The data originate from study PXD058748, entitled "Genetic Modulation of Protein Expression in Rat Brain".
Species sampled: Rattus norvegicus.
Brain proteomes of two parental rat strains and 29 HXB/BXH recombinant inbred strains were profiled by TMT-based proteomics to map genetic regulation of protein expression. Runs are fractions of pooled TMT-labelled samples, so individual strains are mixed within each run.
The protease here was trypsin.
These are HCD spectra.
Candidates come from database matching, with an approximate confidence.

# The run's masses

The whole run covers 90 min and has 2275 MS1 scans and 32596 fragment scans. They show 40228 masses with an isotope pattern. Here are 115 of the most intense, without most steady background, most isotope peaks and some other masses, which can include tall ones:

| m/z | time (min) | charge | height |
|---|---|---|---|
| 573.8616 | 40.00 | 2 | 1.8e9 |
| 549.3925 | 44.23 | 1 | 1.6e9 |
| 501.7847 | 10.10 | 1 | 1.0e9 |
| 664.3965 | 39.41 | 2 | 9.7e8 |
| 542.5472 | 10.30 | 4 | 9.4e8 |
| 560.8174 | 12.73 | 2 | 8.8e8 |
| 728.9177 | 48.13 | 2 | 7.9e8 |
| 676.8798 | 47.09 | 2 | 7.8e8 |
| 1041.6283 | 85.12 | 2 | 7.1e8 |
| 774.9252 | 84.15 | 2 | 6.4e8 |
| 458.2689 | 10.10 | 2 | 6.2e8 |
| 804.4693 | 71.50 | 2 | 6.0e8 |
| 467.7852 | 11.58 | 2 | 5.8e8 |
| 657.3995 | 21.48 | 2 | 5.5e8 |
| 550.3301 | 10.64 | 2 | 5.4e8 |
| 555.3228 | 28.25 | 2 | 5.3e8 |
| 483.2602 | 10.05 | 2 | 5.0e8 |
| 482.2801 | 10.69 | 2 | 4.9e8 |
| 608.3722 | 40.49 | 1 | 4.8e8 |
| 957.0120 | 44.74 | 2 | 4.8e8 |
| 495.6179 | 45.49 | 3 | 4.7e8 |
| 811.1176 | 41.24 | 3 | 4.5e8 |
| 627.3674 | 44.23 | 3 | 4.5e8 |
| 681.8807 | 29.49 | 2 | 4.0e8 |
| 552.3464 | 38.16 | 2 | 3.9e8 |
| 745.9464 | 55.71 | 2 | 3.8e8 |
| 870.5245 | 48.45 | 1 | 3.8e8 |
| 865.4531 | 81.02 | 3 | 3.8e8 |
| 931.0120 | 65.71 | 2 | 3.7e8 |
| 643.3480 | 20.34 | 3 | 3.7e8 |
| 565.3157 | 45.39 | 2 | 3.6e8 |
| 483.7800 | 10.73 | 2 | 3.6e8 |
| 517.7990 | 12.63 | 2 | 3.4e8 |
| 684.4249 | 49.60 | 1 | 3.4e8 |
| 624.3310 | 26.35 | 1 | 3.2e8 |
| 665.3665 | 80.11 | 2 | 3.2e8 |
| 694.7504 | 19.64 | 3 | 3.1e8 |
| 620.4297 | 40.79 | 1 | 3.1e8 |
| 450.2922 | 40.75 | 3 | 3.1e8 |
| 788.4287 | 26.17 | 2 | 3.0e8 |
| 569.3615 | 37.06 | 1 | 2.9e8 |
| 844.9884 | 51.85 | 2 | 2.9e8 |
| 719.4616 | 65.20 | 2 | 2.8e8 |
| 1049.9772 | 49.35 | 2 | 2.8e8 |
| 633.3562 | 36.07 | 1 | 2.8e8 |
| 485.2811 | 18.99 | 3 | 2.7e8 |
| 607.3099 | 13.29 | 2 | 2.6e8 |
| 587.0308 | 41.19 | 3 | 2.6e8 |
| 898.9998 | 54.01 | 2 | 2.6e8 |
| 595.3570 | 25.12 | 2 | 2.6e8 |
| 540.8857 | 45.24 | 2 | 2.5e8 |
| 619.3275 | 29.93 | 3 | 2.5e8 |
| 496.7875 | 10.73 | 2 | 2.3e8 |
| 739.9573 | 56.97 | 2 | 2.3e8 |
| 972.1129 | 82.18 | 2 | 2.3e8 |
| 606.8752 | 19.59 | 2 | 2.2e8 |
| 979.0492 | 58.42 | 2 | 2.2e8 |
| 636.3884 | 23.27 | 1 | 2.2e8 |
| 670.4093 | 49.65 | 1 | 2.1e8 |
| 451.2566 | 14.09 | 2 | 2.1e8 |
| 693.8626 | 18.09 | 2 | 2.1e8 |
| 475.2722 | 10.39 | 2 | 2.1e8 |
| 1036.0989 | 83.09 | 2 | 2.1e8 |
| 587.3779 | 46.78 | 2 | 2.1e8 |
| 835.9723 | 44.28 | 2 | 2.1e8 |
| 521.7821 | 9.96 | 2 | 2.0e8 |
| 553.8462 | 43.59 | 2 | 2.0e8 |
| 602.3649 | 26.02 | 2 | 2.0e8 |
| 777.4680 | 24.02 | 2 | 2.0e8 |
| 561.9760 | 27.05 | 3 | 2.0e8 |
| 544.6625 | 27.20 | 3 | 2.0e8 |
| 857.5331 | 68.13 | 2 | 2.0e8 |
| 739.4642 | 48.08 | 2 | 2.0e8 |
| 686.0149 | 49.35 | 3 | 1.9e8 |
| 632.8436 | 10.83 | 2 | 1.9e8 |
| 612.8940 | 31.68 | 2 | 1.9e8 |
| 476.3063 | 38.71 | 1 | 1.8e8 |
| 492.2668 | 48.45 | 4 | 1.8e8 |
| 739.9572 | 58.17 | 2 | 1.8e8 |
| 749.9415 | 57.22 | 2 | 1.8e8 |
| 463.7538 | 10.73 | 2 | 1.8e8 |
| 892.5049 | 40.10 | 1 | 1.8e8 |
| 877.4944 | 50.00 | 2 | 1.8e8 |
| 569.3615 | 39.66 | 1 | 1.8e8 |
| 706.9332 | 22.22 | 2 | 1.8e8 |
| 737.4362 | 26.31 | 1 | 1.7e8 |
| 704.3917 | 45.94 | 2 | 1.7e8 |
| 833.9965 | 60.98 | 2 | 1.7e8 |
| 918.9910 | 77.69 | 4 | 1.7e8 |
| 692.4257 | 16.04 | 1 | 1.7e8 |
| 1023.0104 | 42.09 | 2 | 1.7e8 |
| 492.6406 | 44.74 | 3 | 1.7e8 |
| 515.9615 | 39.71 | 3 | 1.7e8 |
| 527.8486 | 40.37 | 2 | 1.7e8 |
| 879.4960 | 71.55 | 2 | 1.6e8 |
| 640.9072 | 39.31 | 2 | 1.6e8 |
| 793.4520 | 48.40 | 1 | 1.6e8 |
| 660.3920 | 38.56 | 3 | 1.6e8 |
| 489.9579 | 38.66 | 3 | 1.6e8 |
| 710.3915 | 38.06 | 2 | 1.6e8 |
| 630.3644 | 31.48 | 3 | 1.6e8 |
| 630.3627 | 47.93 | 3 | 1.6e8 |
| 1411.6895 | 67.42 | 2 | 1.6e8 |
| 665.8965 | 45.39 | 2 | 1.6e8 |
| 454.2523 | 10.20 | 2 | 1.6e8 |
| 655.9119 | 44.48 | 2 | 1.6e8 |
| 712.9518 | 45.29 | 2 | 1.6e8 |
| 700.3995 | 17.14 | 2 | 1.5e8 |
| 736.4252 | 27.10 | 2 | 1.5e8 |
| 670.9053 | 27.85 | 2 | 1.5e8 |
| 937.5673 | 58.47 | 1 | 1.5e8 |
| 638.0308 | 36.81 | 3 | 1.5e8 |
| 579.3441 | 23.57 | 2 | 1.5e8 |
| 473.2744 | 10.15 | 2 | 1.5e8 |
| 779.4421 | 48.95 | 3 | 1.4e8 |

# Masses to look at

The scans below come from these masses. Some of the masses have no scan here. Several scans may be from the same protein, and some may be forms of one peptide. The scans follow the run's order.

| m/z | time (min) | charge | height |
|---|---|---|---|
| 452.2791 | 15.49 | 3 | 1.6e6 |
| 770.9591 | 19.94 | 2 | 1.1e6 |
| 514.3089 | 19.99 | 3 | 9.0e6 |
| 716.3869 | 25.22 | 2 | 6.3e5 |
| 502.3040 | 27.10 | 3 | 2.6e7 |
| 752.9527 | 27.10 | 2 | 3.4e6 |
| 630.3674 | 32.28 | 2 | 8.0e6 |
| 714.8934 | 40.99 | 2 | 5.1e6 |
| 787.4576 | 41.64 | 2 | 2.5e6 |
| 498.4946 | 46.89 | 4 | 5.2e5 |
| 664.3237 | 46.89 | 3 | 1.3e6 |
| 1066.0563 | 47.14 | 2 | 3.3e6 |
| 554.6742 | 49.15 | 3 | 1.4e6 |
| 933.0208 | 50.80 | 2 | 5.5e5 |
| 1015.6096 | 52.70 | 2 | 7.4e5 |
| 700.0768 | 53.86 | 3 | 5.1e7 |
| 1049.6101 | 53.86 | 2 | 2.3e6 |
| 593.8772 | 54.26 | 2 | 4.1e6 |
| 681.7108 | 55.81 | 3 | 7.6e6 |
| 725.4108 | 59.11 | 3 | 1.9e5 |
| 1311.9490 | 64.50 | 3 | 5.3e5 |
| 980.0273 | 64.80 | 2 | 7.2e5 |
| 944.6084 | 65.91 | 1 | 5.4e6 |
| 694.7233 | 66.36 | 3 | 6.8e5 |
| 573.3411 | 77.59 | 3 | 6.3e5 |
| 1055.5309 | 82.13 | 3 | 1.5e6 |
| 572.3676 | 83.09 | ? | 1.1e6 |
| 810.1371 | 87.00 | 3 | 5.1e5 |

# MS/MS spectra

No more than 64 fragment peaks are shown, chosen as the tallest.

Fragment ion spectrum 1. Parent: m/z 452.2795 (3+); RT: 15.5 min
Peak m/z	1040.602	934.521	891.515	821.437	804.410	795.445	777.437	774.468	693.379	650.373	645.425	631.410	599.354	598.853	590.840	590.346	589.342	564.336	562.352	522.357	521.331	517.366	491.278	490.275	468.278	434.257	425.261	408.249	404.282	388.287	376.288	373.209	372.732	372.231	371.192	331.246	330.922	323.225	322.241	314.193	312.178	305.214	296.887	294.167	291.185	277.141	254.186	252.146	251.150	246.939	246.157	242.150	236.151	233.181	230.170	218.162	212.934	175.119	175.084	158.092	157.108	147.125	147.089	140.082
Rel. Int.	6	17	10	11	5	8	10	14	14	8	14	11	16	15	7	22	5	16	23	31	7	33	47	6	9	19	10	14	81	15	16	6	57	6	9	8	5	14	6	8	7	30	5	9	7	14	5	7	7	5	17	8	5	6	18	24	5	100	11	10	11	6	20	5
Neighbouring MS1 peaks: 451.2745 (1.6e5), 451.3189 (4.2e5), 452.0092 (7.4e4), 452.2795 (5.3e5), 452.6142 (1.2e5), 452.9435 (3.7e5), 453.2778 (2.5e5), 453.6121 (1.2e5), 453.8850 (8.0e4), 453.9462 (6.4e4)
Suggested sequence: [TMTpro]-VLQEIHRR
Assignment confidence: 99%
Peak assignments:
y1 175.119
y3 468.278
y4²⁺ 291.185
b1 404.282
b2 517.366
b3 645.425
b4 774.468
y1-H2O 157.108
y1-NH3 158.092
y2-NH3 314.193
y4-NH3 564.336
y5-NH3 693.379
y6-NH3 821.437
y7-NH3 934.521
a1 376.288
internal LQE 371.192
cleaved tag 305.214

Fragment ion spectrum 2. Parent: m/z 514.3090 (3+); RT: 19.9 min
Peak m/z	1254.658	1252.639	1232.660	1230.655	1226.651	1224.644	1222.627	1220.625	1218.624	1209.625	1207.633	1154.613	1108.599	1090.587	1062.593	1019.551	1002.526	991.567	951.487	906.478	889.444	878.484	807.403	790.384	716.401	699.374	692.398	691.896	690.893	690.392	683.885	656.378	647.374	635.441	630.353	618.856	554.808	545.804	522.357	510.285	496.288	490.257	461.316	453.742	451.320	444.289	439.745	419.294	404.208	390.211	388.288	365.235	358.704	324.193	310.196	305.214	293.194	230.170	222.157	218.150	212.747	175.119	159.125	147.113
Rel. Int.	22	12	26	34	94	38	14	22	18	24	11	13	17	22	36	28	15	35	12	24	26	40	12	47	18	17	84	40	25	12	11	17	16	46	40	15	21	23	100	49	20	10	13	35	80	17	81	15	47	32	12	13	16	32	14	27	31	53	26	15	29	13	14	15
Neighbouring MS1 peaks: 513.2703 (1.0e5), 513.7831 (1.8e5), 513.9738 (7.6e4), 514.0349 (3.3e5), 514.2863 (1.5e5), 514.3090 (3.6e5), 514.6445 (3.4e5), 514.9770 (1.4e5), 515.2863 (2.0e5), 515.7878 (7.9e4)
Suggested sequence: [TMTpro]-RGEC[Carbamidomethyl]VLAK[TMTpro]
Assignment confidence: 99%
Peak assignments:
y1 451.320
y2 522.357
y3 635.441
b1 461.316
b3 647.374
b3²⁺ 324.193
b4 807.403
b4²⁺ 404.208
b5 906.478
b5²⁺ 453.742
b6²⁺ 510.285
b7²⁺ 545.804
y7-H2O 1062.593
b3-NH3 630.353
b4-NH3 790.384
b5-NH3 889.444
b6-NH3 1002.526
a5 878.484
cleaved tag 305.214

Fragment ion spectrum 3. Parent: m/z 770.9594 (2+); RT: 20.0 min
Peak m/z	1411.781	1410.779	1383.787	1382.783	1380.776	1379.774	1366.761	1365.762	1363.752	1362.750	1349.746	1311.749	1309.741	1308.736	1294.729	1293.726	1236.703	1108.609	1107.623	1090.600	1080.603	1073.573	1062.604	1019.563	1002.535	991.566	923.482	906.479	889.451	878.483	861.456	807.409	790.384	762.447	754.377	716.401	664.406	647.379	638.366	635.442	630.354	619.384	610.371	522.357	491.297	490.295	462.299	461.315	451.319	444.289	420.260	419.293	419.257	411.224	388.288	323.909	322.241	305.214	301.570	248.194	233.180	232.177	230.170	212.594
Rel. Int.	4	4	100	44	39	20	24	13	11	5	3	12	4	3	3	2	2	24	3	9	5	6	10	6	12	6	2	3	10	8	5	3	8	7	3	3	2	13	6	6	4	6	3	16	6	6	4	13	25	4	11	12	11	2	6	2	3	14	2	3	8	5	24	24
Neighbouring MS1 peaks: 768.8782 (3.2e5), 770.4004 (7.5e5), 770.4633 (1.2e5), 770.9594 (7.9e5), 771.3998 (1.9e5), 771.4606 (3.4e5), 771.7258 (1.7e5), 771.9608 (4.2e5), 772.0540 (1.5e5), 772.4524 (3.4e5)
The same neutral mass as scan 2, in a different charge state and at about the same time. Shared peaks include scan 2's b1, b3, b4, b5, y1, y2 and y3.
Suggested sequence: [TMTpro]-RGEC[Carbamidomethyl]VLAK[TMTpro]
Assignment confidence: 99%
Peak assignments:
y1 451.319
y2 522.357
y3 635.442
y7 1080.603
b1 461.315
b3 647.379
b4 807.409
b5 906.479
b6 1019.563
b7 1090.600
b3-NH3 630.354
b4-NH3 790.384
b5-NH3 889.451
b6-NH3 1002.535
b7-NH3 1073.573
a3 619.384
a5 878.483
a6 991.566
a7 1062.604
precursor-NH3²⁺ 762.447
cleaved tag 305.214

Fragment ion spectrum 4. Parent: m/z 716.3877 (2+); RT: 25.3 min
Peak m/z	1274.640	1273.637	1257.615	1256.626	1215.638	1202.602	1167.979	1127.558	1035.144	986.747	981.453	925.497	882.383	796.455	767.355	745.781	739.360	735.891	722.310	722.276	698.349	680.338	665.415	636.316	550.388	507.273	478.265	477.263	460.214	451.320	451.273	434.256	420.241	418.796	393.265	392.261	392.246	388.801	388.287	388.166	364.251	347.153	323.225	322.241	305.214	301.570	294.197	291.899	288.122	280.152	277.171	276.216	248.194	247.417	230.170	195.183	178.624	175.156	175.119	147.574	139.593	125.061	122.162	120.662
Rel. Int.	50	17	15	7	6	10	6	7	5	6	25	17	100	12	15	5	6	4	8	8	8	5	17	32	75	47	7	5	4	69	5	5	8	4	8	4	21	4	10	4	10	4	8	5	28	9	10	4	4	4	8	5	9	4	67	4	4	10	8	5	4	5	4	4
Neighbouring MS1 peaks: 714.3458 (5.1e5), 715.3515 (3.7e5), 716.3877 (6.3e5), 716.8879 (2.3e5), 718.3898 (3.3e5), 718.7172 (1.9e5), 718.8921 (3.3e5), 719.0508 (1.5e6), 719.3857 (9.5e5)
Suggested sequence: [TMTpro]-SDEMDVK[TMTpro]
Assignment confidence: 99%
Peak assignments:
y1 451.320
y2 550.388
y3 665.415
y4 796.455
y5 925.497
b1 392.246
b2 507.273
b3 636.316
b4 767.355
b5 882.383
b6 981.453
a1 364.251
a4 739.360
cleaved tag 305.214

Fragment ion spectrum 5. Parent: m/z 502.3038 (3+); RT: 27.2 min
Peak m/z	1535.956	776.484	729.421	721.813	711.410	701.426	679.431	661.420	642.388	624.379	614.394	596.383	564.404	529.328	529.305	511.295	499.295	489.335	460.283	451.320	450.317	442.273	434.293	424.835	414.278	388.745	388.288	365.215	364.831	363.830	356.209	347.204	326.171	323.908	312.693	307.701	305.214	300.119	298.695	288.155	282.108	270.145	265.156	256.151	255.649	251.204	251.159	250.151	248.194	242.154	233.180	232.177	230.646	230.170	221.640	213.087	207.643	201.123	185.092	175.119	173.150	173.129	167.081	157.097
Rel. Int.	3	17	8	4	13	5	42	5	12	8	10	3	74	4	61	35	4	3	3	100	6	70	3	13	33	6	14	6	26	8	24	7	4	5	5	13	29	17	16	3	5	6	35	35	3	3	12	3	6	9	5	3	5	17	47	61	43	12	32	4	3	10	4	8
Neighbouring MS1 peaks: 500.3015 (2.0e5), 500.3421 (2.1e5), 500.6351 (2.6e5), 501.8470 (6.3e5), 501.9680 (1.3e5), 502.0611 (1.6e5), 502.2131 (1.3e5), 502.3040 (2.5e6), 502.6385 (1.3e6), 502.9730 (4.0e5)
Suggested sequence: [TMTpro]-HSLSPDLK[TMTpro]
Assignment confidence: 99%
Peak assignments:
y1 451.320
y2 564.404
y3 679.431
y4 776.484
y4²⁺ 388.745
b1 442.273
b1²⁺ 221.640
b2 529.305
b2²⁺ 265.156
b3 642.388
b4 729.421
b4²⁺ 365.215
y1-NH3 434.293
y3-H2O 661.420
b2-H2O 511.295
b2-H2O²⁺ 256.151
b3-H2O 624.379
b3-H2O²⁺ 312.693
b4-H2O 711.410
b4-H2O²⁺ 356.209
a1 414.278
a3 614.394
a4 701.426
internal SP-CO 157.097
internal SP-H2O 167.081
internal SL-CO 173.129
internal SP 185.092
internal SL 201.123
internal PD 213.087
internal SLS-H2O 270.145
internal SPD-H2O 282.108
internal SLS 288.155
internal SPD 300.119
internal PDL 326.171
cleaved tag 305.214

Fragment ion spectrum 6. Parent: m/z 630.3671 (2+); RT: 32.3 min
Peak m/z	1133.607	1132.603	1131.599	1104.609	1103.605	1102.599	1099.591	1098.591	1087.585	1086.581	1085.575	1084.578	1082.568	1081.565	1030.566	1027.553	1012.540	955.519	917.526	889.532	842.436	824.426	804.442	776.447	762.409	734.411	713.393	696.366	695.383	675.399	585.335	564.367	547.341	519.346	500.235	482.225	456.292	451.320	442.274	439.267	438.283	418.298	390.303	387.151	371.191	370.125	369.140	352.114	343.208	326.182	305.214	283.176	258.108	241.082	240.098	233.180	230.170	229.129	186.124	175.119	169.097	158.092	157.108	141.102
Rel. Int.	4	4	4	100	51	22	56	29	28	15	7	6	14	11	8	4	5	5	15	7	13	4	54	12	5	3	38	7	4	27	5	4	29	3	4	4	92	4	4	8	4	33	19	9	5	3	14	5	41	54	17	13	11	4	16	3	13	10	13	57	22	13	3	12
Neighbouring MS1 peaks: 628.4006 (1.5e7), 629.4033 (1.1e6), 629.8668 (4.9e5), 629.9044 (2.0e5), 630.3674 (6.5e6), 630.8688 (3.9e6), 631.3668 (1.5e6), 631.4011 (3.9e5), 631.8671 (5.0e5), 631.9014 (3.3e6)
Suggested sequence: [TMTpro]-IEQELPAR
Assignment confidence: 99%
Peak assignments:
y1 175.119
y3 343.208
y4 456.292
y5 585.335
y6 713.393
y7 842.436
b1 418.298
b2 547.341
b3 675.399
b4 804.442
b5 917.526
y1-H2O 157.108
y1-NH3 158.092
y2-NH3 229.129
y3-NH3 326.182
y4-H2O 438.283
y4-NH3 439.267
y6-H2O 695.383
y6-NH3 696.366
y7-H2O 824.426
a1 390.303
a2 519.346
a4 776.447
a5 889.532
internal PA-CO 141.102
internal PA 169.097
internal EQ-H2O 240.098
internal EQ 258.108
internal EQE-H2O 369.140
internal QEL 371.191
internal EQE 387.151
internal EQEL 500.235
cleaved tag 305.214

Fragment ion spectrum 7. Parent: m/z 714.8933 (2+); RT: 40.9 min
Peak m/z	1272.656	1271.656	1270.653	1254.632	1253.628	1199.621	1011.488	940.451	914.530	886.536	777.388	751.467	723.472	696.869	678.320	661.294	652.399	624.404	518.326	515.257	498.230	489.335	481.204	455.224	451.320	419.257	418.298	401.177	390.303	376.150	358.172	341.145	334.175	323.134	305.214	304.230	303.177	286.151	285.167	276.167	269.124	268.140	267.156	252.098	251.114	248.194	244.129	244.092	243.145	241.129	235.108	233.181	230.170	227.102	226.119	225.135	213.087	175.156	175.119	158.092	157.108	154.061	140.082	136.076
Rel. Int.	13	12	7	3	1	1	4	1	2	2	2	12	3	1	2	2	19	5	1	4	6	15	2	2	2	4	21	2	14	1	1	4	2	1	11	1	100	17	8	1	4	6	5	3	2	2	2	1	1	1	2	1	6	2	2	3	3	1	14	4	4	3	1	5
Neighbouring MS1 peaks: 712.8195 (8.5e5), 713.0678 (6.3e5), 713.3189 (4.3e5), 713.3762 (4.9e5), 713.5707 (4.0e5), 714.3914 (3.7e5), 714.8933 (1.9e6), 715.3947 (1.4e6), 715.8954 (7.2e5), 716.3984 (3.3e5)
Suggested sequence: [TMTpro]-IAYVYPDQR
Assignment confidence: 99%
Peak assignments:
y1 175.119
y2 303.177
y4 515.257
y5 678.320
y6 777.388
y7 940.451
y8 1011.488
b1 418.298
b2 489.335
b3 652.399
b4 751.467
b5 914.530
y1-H2O 157.108
y1-NH3 158.092
y2-H2O 285.167
y2-NH3 286.151
y3-NH3 401.177
y4-NH3 498.230
y5-NH3 661.294
a1 390.303
a3 624.404
a4 723.472
a5 886.536
internal PD 213.087
internal AY 235.108
internal DQ 244.092
internal AYV 334.175
internal PDQ 341.145
internal YPD 376.150
imm. Y 136.076
cleaved tag 305.214

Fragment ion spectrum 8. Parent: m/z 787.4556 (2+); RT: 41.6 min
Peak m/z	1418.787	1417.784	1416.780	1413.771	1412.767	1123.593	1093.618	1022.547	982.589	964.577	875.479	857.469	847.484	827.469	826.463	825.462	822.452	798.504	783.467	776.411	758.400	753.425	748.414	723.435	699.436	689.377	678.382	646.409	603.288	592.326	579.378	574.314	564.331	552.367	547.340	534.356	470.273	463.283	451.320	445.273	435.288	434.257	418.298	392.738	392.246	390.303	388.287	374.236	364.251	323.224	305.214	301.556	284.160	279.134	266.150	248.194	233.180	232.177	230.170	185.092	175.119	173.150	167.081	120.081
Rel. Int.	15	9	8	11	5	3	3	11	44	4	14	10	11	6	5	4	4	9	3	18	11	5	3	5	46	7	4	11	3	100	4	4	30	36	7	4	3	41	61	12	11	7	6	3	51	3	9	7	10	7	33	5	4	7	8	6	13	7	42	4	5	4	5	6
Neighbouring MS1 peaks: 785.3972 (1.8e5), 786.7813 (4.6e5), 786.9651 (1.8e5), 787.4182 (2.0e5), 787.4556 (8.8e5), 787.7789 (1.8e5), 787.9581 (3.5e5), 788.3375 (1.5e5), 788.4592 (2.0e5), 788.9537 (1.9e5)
Suggested sequence: [TMTpro]-SAEPSVFTK[TMTpro]
Assignment confidence: 99%
Peak assignments:
y1 451.320
y2 552.367
y3 699.436
y4 798.504
y6 982.589
b1 392.246
b2 463.283
b3 592.326
b4 689.377
b5 776.411
b6 875.479
b7 1022.547
b8 1123.593
y2-H2O 534.356
y6-H2O 964.577
y7-H2O 1093.618
b2-H2O 445.273
b3-H2O 574.314
b5-H2O 758.400
b6-H2O 857.469
a1 364.251
a2 435.288
a3 564.331
a5 748.414
a6 847.484
internal PS-H2O 167.081
internal PS 185.092
internal PSV-H2O 266.150
internal PSV 284.160
imm. F 120.081
cleaved tag 305.214

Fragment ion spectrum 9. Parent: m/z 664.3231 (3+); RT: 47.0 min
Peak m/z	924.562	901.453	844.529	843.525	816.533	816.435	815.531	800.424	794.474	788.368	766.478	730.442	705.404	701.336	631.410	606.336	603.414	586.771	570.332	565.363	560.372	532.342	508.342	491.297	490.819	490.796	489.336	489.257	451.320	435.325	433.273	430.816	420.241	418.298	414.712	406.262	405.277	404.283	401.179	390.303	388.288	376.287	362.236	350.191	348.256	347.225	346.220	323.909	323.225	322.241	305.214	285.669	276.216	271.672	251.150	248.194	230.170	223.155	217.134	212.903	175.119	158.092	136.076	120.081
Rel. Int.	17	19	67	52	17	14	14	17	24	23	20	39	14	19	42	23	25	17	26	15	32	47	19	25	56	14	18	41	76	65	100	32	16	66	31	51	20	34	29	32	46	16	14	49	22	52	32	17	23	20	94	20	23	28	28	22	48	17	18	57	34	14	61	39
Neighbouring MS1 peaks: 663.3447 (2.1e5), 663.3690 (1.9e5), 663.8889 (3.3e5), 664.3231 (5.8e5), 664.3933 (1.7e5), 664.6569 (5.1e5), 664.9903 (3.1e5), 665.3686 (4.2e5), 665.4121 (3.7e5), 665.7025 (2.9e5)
Suggested sequence: [TMTpro]-QHEEFDLSPDQWR
Assignment confidence: 99%
Peak assignments:
y1 175.119
y3 489.257
y5 701.336
y6 788.368
y7 901.453
b1 433.273
b2 570.332
b2²⁺ 285.669
b3²⁺ 350.191
b4²⁺ 414.712
y1-NH3 158.092
a1 405.277
imm. F 120.081
cleaved tag 305.214

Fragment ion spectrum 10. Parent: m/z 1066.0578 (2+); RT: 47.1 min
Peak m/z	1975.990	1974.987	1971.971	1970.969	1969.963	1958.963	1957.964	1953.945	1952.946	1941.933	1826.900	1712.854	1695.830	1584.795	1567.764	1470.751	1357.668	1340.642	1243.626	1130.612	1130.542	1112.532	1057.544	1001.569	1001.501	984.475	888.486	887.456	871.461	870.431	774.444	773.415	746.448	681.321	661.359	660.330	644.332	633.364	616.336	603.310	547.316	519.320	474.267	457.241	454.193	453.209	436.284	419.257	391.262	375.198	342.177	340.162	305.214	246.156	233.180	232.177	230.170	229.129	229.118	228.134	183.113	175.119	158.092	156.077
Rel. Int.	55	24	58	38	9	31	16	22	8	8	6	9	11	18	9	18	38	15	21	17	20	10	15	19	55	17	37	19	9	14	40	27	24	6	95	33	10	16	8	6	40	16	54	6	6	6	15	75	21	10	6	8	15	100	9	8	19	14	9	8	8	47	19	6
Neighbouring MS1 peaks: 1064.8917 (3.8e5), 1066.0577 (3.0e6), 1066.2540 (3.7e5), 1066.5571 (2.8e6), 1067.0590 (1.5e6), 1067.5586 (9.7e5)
Suggested sequence: [TMTpro]-NQNINLENNLGEVEAR
Assignment confidence: 99%
Peak assignments:
y1 175.119
y2 246.156
y3 375.198
y4 474.267
y5 603.310
y6 660.330
y7 773.415
y8 887.456
y9 1001.501
y10 1130.542
y11 1243.626
y12 1357.668
y13 1470.751
y14 1584.795
y15 1712.854
b1 419.257
b2 547.316
b3 661.359
b4 774.444
b5 888.486
b6 1001.569
b7 1130.612
y1-NH3 158.092
y2-NH3 229.129
y4-NH3 457.241
y8-NH3 870.431
y9-NH3 984.475
y10-H2O 1112.532
y12-NH3 1340.642
y14-NH3 1567.764
y15-NH3 1695.830
b3-NH3 644.332
b5-NH3 871.461
a1 391.262
a2 519.320
a3 633.364
a4 746.448
precursor-NH3²⁺ 1057.544
internal NI 228.134
internal EV 229.118
internal NIN 342.177
cleaved tag 305.214

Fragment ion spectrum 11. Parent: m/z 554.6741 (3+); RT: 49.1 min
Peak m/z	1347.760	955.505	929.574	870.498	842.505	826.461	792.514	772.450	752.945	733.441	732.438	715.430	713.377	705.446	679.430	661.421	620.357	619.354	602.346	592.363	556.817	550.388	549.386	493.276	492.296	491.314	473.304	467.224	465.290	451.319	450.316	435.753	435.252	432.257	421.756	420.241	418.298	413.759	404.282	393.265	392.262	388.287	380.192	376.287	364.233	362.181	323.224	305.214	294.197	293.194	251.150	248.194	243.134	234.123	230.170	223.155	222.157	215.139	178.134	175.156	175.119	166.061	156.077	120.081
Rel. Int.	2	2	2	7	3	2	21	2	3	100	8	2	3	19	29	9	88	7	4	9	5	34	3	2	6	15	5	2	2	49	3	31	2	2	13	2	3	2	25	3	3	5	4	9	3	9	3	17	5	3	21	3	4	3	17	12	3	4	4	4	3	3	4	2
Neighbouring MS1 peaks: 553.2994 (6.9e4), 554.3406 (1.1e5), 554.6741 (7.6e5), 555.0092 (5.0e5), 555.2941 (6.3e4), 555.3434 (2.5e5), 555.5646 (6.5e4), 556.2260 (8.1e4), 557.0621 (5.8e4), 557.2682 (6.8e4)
Suggested sequence: [TMTpro]-VSELHLEVK[TMTpro]
Assignment confidence: 99%
Peak assignments:
y1 451.319
y2 550.388
y3 679.430
y4 792.514
y5 929.574
y5²⁺ 465.290
b1 404.282
b2 491.314
b3 620.357
b4 733.441
b5 870.498
b5²⁺ 435.753
b6²⁺ 492.296
b7²⁺ 556.817
y3-H2O 661.421
b2-H2O 473.304
b3-H2O 602.346
b4-H2O 715.430
a1 376.287
a3 592.363
a4 705.446
a5 842.505
internal EL-CO 215.139
internal LH-CO 223.155
internal EL 243.134
internal LH 251.150
internal ELH-H2O 362.181
internal LHL 364.233
internal ELH 380.192
internal SELH 467.224
internal ELHL 493.276
cleaved tag 305.214

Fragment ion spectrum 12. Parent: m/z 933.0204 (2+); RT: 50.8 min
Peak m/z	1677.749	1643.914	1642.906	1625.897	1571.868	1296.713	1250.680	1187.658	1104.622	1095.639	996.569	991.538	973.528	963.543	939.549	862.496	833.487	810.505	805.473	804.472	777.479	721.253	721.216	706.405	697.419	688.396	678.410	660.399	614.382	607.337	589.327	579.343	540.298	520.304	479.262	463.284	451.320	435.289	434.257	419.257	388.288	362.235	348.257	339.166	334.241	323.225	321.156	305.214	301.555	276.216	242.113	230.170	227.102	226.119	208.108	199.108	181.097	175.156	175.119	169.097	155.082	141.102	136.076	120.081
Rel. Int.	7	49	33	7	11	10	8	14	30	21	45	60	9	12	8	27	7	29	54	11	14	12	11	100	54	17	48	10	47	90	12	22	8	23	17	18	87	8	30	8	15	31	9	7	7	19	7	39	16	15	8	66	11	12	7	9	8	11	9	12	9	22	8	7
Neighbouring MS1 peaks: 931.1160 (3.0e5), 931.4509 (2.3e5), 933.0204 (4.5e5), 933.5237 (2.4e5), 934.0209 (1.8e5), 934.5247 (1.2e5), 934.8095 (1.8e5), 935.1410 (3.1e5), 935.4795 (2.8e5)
Suggested sequence: [TMTpro]-GTGSVVGELM[Oxidation]YK[TMTpro]
Assignment confidence: 99%
Peak assignments:
y1 451.320
y2 614.382
b1 362.235
b2 463.284
b3 520.304
b4 607.337
b5 706.405
b6 805.473
b7 862.496
b8 991.538
b9 1104.622
y3-CH4SO 697.419
y4-CH4SO 810.505
y5-CH4SO 939.549
y6-CH4SO 996.569
y7-CH4SO 1095.639
b4-H2O 589.327
b5-H2O 688.396
b8-H2O 973.528
b10-CH4SO 1187.658
a1 334.241
a2 435.289
a4 579.343
a5 678.410
a6 777.479
a8 963.543
imm. Y 136.076
cleaved tag 305.214

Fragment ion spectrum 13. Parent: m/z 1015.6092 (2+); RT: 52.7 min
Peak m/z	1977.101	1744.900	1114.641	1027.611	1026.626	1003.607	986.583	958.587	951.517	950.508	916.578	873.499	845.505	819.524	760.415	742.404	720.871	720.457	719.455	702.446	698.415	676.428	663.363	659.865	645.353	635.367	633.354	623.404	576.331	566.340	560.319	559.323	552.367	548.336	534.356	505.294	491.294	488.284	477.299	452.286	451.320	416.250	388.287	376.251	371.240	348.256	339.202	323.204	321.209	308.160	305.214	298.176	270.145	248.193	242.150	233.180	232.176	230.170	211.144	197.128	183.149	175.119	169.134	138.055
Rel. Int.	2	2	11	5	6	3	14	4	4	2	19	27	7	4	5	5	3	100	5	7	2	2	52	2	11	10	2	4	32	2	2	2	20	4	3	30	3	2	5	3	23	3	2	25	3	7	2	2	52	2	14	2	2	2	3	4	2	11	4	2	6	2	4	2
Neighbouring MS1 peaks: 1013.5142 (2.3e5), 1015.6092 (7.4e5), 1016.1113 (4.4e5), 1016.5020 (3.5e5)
Suggested sequence: [TMTpro]-AEASPIIQPVPATK[TMTpro]
Assignment confidence: 99%
Peak assignments:
y1 451.320
y2 552.367
y3 623.404
y4 720.457
y5 819.524
y6 916.578
b1 376.251
b2 505.294
b3 576.331
b4 663.363
b5 760.415
b6 873.499
b7 986.583
b8 1114.641
y2-H2O 534.356
y4-H2O 702.446
y7-H2O 1026.626
y7-NH3 1027.611
b4-H2O 645.353
b5-H2O 742.404
a1 348.256
a2 477.299
a3 548.336
a4 635.367
a6 845.505
a7 958.587
internal PV-CO 169.134
internal PI-CO 183.149
internal PV 197.128
internal PI 211.144
internal IQ 242.150
internal PAT 270.145
internal SPI 298.176
internal IQP 339.202
internal PIIQ 452.286
cleaved tag 305.214

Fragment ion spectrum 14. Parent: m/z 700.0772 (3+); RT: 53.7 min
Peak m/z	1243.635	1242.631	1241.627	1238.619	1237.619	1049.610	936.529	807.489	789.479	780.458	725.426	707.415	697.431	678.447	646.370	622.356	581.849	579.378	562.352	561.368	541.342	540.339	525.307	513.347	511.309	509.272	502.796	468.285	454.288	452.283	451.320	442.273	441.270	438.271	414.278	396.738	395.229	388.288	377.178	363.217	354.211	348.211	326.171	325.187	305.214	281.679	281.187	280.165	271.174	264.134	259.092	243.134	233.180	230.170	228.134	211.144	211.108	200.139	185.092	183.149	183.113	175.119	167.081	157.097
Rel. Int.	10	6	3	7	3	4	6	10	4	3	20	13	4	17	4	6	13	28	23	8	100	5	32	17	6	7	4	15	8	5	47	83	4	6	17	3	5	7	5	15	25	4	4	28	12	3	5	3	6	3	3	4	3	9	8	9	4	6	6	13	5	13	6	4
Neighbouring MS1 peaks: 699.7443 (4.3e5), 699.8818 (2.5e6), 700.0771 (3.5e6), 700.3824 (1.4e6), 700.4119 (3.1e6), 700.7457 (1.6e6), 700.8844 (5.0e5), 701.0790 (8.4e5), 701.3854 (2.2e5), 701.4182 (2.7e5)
Suggested sequence: [TMTpro]-HVPSPLNLEEVQK[TMTpro]
Assignment confidence: 99%
Peak assignments:
y1 451.320
y2 579.378
y3 678.447
y4 807.489
y5 936.529
b1 442.273
b2 541.342
b2²⁺ 271.174
b4 725.426
b4²⁺ 363.217
b6²⁺ 468.285
b7 1049.610
b7²⁺ 525.307
b8²⁺ 581.849
b9²⁺ 646.370
y2-H2O 561.368
y2-NH3 562.352
y2-NH3²⁺ 281.679
y4-H2O 789.479
b4-H2O 707.415
b4-H2O²⁺ 354.211
a1 414.278
a2 513.347
a4 697.431
internal PS-CO 157.097
internal PS-H2O 167.081
internal PL-CO 183.149
internal PS 185.092
internal LN-CO 200.139
internal PL 211.144
internal LN 228.134
internal LE 243.134
internal EE 259.092
internal PLN 325.187
internal PSPL 395.229
internal PLNL 438.271
internal PSPLN 509.272
internal PSPLNL 622.356
cleaved tag 305.214

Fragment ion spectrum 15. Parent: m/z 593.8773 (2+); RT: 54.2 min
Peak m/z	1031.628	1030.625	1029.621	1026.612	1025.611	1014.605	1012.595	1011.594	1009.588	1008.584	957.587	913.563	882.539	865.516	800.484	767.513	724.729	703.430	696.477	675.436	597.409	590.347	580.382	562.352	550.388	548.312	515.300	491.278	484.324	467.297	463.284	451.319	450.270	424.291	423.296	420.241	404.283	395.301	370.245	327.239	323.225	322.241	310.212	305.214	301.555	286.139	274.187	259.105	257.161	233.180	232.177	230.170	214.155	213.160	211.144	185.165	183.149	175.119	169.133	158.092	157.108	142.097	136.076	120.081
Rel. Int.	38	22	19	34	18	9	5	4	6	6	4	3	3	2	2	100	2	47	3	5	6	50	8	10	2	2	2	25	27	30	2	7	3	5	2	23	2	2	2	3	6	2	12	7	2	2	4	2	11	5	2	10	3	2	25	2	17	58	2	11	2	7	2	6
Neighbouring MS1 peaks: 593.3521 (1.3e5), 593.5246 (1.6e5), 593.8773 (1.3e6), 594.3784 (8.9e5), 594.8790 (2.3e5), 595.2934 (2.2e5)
Suggested sequence: [TMTpro]-DAVLPLVR
Assignment confidence: 99%
Peak assignments:
y1 175.119
y2 274.187
y4 484.324
y5 597.409
y6 696.477
y7 767.513
b1 420.241
b2 491.278
b3 590.347
b4 703.430
b5 800.484
b6 913.563
y1-H2O 157.108
y1-NH3 158.092
y2-NH3 257.161
y3-NH3 370.245
y4-NH3 467.297
y5-NH3 580.382
a2 463.284
a3 562.352
a4 675.436
internal LP-CO 183.149
internal VL-CO 185.165
internal LP 211.144
internal VL 213.160
internal VLP 310.212
internal VLPL 423.296
cleaved tag 305.214

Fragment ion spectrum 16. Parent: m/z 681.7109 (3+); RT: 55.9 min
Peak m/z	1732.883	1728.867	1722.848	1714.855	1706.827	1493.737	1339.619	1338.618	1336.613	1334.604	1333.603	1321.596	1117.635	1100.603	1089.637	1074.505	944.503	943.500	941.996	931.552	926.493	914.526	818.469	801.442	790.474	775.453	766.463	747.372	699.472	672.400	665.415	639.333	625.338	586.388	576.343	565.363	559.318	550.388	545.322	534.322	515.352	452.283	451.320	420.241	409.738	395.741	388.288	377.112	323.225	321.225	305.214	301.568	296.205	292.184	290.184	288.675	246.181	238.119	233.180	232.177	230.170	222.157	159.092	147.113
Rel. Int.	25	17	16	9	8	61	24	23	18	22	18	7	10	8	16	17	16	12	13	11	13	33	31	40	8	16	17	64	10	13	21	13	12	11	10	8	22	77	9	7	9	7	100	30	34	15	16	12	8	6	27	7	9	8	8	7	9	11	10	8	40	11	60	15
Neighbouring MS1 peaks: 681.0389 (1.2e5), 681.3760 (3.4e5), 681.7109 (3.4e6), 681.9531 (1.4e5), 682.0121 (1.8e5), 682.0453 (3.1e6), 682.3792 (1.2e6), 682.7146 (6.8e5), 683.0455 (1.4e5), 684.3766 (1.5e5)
Suggested sequence: [TMTpro]-DRLELWC[Carbamidomethyl]TDVK[TMTpro]
Assignment confidence: 99%
Peak assignments:
y1 451.320
y2 550.388
y3 665.415
y4 766.463
y5 926.493
b1 420.241
b2 576.343
b2²⁺ 288.675
b4 818.469
b4²⁺ 409.738
b5 931.552
b6 1117.635
b6²⁺ 559.318
b7²⁺ 639.333
b9 1493.737
b9²⁺ 747.372
b3-NH3 672.400
b4-NH3 801.442
b5-NH3 914.526
b6-NH3 1100.603
a4 790.474
a6 1089.637
internal C[Carbamidomethyl]TD 377.112
imm. W 159.092
cleaved tag 305.214

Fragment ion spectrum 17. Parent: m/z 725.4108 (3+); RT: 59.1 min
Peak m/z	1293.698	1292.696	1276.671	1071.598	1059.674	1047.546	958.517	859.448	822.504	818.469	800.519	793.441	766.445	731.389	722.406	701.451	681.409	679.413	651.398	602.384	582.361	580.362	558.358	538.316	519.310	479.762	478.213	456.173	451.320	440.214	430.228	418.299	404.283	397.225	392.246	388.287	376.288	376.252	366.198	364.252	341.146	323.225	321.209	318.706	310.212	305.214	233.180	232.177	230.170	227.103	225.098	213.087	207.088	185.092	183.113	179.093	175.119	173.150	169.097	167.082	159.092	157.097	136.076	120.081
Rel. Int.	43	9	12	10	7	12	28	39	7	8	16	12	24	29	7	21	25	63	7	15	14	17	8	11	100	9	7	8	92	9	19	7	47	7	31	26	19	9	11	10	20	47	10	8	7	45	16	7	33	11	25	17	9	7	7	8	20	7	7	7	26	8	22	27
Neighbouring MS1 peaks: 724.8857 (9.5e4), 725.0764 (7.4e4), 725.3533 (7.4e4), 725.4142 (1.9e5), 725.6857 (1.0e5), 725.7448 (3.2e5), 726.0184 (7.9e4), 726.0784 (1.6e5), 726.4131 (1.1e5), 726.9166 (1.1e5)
Suggested sequence: [TMTpro]-VDPDQVILSHSPMK[TMTpro]
Assignment confidence: 99%
Peak assignments:
y1 451.320
y2 582.361
y3 679.413
y4 766.445
b1 404.283
b2 519.310
b4 731.389
b5 859.448
b6 958.517
b7 1071.598
a1 376.288
internal PDQ 341.146
internal PDQV 440.214
internal DPDQ 456.173
cleaved tag 305.214

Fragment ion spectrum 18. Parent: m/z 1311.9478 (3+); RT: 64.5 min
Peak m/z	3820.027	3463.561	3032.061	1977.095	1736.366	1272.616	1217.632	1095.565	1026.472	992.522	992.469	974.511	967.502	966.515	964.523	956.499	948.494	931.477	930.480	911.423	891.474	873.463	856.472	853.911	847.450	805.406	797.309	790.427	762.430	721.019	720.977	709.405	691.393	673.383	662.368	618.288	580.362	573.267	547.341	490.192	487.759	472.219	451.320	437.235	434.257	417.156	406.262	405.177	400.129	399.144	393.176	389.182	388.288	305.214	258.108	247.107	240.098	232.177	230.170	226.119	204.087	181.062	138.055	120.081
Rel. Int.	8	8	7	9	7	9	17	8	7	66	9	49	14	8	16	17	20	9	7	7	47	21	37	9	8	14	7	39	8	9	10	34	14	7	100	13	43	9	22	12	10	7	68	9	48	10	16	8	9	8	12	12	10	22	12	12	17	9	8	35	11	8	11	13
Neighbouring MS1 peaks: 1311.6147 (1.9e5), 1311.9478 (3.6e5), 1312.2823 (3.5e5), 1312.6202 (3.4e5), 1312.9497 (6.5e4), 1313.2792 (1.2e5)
Suggested sequence: [TMTpro]-ELDQTTPQYM[Oxidation]ENMEQVFEQC[Carbamidomethyl]QQFEEK[TMTpro]
Assignment confidence: 55%
Alternatives: [TMTpro]-ELDQTTPQYMENM[Oxidation]EQVFEQC[Carbamidomethyl]QQFEEK[TMTpro], probability 35%
The peaks do not settle the modification site.
Peak assignments (top candidate):
y1 451.320
y2 580.362
y3 709.405
y4 856.472
y7 1272.616
b1 434.257
b2 547.341
b3 662.368
b4 790.427
b5 891.474
b6 992.522
b8 1217.632
y3-H2O 691.393
y5-H2O 966.515
y5-NH3 967.502
y6-NH3 1095.565
b5-H2O 873.463
b6-H2O 974.511
a1 406.262
a4 762.430
a6 964.523
internal PQ 226.119
internal EQ-H2O 240.098
internal EQ 258.108
internal PQY 389.182
internal FEQ 405.177
internal QC[Carbamidomethyl]Q 417.156
imm. F 120.081
cleaved tag 305.214

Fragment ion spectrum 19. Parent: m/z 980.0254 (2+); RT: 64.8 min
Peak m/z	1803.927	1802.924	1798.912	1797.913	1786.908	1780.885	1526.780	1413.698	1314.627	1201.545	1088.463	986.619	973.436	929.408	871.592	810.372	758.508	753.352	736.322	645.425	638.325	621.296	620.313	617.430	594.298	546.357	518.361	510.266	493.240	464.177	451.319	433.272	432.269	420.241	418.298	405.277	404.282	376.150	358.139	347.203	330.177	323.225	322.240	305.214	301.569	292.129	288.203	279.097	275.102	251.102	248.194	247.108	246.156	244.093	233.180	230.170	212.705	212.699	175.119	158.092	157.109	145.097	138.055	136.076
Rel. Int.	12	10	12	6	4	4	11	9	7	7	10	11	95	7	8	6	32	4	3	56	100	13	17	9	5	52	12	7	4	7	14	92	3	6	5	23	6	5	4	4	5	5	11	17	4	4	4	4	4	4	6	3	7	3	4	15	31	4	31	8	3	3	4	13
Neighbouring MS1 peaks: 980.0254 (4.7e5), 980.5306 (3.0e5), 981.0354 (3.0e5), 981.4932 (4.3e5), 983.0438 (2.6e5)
Suggested sequence: [TMTpro]-QLVLIDYGDQYTAR
Assignment confidence: 99%
Peak assignments:
y1 175.119
y2 246.156
y3 347.203
y4 510.266
y5 638.325
y6 753.352
y7 810.372
y8 973.436
y9 1088.463
y10 1201.545
y11 1314.627
y12 1413.698
y13 1526.780
b1 433.272
b2 546.357
b3 645.425
b4 758.508
b5 871.592
b6 986.619
y1-H2O 157.109
y1-NH3 158.092
y3-NH3 330.177
y4-NH3 493.240
y5-H2O 620.313
y5-NH3 621.296
y6-NH3 736.322
a1 405.277
a2 518.361
a3 617.430
internal DQ 244.093
internal DY-CO 251.102
internal DY 279.097
internal QY 292.129
internal YGDQ 464.177
imm. Y 136.076
cleaved tag 305.214

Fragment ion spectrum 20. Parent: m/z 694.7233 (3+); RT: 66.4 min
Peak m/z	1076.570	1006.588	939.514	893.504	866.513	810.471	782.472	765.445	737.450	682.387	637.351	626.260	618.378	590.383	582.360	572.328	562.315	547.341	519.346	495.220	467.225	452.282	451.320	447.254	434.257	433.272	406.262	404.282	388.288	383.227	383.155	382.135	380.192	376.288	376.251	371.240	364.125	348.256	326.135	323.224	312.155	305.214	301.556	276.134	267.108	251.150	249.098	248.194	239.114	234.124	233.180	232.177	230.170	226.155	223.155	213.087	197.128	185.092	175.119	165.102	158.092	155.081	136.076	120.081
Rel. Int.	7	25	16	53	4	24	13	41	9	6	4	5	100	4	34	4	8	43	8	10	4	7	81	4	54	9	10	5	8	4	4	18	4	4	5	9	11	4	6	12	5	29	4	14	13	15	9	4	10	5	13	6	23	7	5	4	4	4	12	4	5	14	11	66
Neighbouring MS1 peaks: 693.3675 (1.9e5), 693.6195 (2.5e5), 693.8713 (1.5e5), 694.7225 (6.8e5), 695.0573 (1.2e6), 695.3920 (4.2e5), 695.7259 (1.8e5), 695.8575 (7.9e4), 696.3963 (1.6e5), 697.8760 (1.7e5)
Suggested sequence: [TMTpro]-EIAFQLHEDLMK[TMTpro]
Assignment confidence: 99%
Peak assignments:
y1 451.320
y2 582.360
y4 810.471
y5 939.514
y6 1076.570
b1 434.257
b2 547.341
b3 618.378
b4 765.445
b5 893.504
b6 1006.588
b7²⁺ 572.328
a1 406.262
a2 519.346
a3 590.383
a4 737.450
internal LH-CO 223.155
internal HE-CO 239.114
internal HE-H2O 249.098
internal LH 251.150
internal HE 267.108
internal FQ 276.134
internal HED-H2O 364.125
internal LHE 380.192
internal HED 382.135
internal LHED 495.220
imm. F 120.081
cleaved tag 305.214

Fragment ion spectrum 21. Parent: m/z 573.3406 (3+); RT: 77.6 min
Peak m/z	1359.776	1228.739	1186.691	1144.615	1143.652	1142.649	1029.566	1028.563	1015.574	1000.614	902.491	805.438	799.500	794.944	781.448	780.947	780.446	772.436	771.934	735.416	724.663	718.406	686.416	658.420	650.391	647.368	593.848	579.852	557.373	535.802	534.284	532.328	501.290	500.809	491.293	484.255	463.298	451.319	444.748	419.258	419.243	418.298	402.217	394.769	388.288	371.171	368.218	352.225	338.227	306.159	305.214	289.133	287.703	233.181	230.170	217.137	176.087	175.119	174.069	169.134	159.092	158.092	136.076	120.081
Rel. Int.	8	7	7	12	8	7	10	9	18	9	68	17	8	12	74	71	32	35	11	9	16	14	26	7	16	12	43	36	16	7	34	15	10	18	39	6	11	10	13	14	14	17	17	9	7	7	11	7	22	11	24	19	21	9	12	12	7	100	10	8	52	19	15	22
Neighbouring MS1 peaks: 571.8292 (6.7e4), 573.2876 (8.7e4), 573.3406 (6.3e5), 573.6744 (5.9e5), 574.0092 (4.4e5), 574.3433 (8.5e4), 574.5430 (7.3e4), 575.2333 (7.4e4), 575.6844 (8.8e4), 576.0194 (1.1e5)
Suggested sequence: [TMTpro]-LRELPSWILMR
Assignment confidence: 99%
Peak assignments:
y1 175.119
y2 306.159
y3 419.243
y4 532.328
y5 718.406
y6 805.438
y7 902.491
y8 1015.574
y9 1144.615
b1 418.298
b2²⁺ 287.703
b3²⁺ 352.225
b6 1000.614
b6²⁺ 500.809
b7 1186.691
b7²⁺ 593.848
b8²⁺ 650.391
y1-NH3 158.092
y2-NH3 289.133
y3-NH3 402.217
b2-NH3 557.373
b3-NH3 686.416
b4-NH3 799.500
internal PSW 371.171
internal LPSW 484.255
imm. W 159.092
cleaved tag 305.214

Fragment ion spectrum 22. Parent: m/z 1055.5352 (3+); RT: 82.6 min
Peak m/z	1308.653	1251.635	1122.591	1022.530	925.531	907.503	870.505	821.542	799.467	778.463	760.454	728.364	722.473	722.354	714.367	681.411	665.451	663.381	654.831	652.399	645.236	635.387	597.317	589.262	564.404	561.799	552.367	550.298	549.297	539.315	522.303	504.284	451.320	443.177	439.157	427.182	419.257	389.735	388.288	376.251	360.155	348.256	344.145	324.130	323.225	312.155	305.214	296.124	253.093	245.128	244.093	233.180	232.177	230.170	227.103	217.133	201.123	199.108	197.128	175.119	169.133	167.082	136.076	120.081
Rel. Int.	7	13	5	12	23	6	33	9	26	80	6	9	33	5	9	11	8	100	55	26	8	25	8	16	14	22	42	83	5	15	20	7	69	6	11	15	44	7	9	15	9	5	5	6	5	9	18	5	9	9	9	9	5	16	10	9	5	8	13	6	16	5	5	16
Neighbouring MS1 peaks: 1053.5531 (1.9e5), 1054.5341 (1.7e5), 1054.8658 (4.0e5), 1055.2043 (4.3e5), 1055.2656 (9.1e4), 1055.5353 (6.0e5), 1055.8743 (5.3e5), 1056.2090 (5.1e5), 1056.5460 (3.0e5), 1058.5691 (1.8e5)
Suggested sequence: [TMTpro]-AYLFAHDADFMPSEESDLVGTLK[TMTpro]
Assignment confidence: 90%
Peak assignments:
y1 451.320
y2 564.404
y3 665.451
y4 722.473
y5 821.542
b1 376.251
b2 539.315
b3 652.399
b4 799.467
b5 870.505
b6²⁺ 504.284
b7 1122.591
b7²⁺ 561.799
b8²⁺ 597.317
b9 1308.653
b9²⁺ 654.831
b10²⁺ 728.364
a1 348.256
internal AHD 324.130
internal HDAD 439.157
internal PSEE 443.177
internal PSEESD 645.236
imm. F 120.081
imm. Y 136.076
cleaved tag 305.214

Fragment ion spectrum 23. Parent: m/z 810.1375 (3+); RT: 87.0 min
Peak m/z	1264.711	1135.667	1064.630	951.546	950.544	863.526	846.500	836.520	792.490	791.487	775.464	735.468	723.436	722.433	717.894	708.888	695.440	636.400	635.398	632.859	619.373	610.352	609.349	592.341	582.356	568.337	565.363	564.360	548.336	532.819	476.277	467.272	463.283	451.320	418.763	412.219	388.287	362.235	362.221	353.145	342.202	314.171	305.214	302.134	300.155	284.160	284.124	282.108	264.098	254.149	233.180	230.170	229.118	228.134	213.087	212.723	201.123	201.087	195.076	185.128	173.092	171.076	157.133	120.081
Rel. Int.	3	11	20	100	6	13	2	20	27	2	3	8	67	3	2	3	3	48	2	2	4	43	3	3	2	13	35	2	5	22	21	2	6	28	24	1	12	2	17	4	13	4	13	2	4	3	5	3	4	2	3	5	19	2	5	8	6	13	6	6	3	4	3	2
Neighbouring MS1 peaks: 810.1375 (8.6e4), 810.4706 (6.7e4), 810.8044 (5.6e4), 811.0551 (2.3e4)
Suggested sequence: [TMTpro]-GTFLLDLAETSLAGVANK[TMTpro]
Assignment confidence: 99%
Peak assignments:
y1 451.320
y2 565.363
y3 636.400
y4 735.468
y5 792.490
y6 863.526
b1 362.235
b2 463.283
b3 610.352
b4 723.436
b5 836.520
b6 951.546
b7 1064.630
b8 1135.667
b9 1264.711
y2-NH3 548.336
y3-NH3 619.373
y5-NH3 775.464
y6-NH3 846.500
b3-H2O 592.341
a3 582.356
a4 695.440
internal LA-CO 157.133
internal AE-CO 173.092
internal LA 185.128
internal AE 201.087
internal SL 201.123
internal AGV 228.134
internal LD 229.118
internal AET-H2O 284.124
internal DLA 300.155
internal AET 302.134
internal LAE 314.171
internal LLD 342.202
imm. F 120.081
cleaved tag 305.214

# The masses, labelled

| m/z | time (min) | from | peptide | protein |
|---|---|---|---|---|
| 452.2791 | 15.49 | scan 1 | [TMTpro]-VLQEIHRR | Dpp10 |
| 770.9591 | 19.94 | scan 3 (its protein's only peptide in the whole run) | [TMTpro]-RGEC[Carbamidomethyl]VLAK[TMTpro] | Gphn (rests on one peptide) |
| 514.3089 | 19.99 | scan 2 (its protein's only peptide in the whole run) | [TMTpro]-RGEC[Carbamidomethyl]VLAK[TMTpro] | Gphn (rests on one peptide) |
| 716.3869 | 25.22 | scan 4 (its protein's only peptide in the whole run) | [TMTpro]-SDEMDVK[TMTpro] | RCG25793 (A6I1L2) (rests on one peptide) |
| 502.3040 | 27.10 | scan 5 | [TMTpro]-HSLSPDLK[TMTpro] | Dpp10 |
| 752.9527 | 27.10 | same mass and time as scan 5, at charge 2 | [TMTpro]-HSLSPDLK[TMTpro] | Dpp10 |
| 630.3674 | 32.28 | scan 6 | [TMTpro]-IEQELPAR | Nptxr |
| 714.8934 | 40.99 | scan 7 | [TMTpro]-IAYVYPDQR | Setd7 |
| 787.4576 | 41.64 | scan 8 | [TMTpro]-SAEPSVFTK[TMTpro] | Gria3 |
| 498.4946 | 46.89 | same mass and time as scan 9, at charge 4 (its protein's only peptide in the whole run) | [TMTpro]-QHEEFDLSPDQWR | Smg6 (rests on one peptide) |
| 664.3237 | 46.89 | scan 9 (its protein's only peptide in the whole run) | [TMTpro]-QHEEFDLSPDQWR | Smg6 (rests on one peptide) |
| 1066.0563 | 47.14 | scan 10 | [TMTpro]-NQNINLENNLGEVEAR | Krt18 (or a close relative) |
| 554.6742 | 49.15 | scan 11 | [TMTpro]-VSELHLEVK[TMTpro] | Pacsin2 |
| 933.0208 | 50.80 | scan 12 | [TMTpro]-GTGSVVGELM[Oxidation]YK[TMTpro] | Slc25a12 |
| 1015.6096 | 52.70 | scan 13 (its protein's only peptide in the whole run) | [TMTpro]-AEASPIIQPVPATK[TMTpro] | Usp8 (rests on one peptide) |
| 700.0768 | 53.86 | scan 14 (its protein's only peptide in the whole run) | [TMTpro]-HVPSPLNLEEVQK[TMTpro] | Sgip1 (rests on one peptide) |
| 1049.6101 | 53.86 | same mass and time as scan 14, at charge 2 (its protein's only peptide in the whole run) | [TMTpro]-HVPSPLNLEEVQK[TMTpro] | Sgip1 (rests on one peptide) |
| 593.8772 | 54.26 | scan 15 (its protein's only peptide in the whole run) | [TMTpro]-DAVLPLVR | Rasa2 (rests on one peptide) |
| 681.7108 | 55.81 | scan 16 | [TMTpro]-DRLELWC[Carbamidomethyl]TDVK[TMTpro] | Psmd13 |
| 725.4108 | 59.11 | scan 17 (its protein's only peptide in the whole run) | [TMTpro]-VDPDQVILSHSPMK[TMTpro] | Hdhd5 (rests on one peptide) |
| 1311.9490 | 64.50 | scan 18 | [TMTpro]-ELDQTTPQYM[Oxidation]ENMEQVFEQC[Carbamidomethyl]QQFEEK[TMTpro] (site uncertain) | Pacsin2 |
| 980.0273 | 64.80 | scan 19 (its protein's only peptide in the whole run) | [TMTpro]-QLVLIDYGDQYTAR | Nme7 (rests on one peptide) |
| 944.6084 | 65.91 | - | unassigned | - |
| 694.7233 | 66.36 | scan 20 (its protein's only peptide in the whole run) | [TMTpro]-EIAFQLHEDLMK[TMTpro] | Srgap1 (rests on one peptide) |
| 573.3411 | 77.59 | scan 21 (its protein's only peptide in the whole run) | [TMTpro]-LRELPSWILMR | Atp5mf (rests on one peptide) |
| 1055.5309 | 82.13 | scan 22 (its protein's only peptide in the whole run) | [TMTpro]-AYLFAHDADFMPSEESDLVGTLK[TMTpro] | Tsr1 (rests on one peptide) |
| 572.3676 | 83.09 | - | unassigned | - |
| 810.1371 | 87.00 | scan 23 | [TMTpro]-GTFLLDLAETSLAGVANK[TMTpro] | Slc4a1 |

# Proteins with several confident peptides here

- Scans 1 and 5: 2 peptides of Inactive dipeptidyl peptidase 10 (Dpp10, Q6Q629). These scans cover residues 130-137 and 611-618 of its 796 residues.
- Scans 11 and 18: 2 peptides of Protein kinase C and casein kinase substrate in neurons 2 protein (Pacsin2, Q9QY17). These scans cover residues 93-101 and 214-239 of its 488 residues.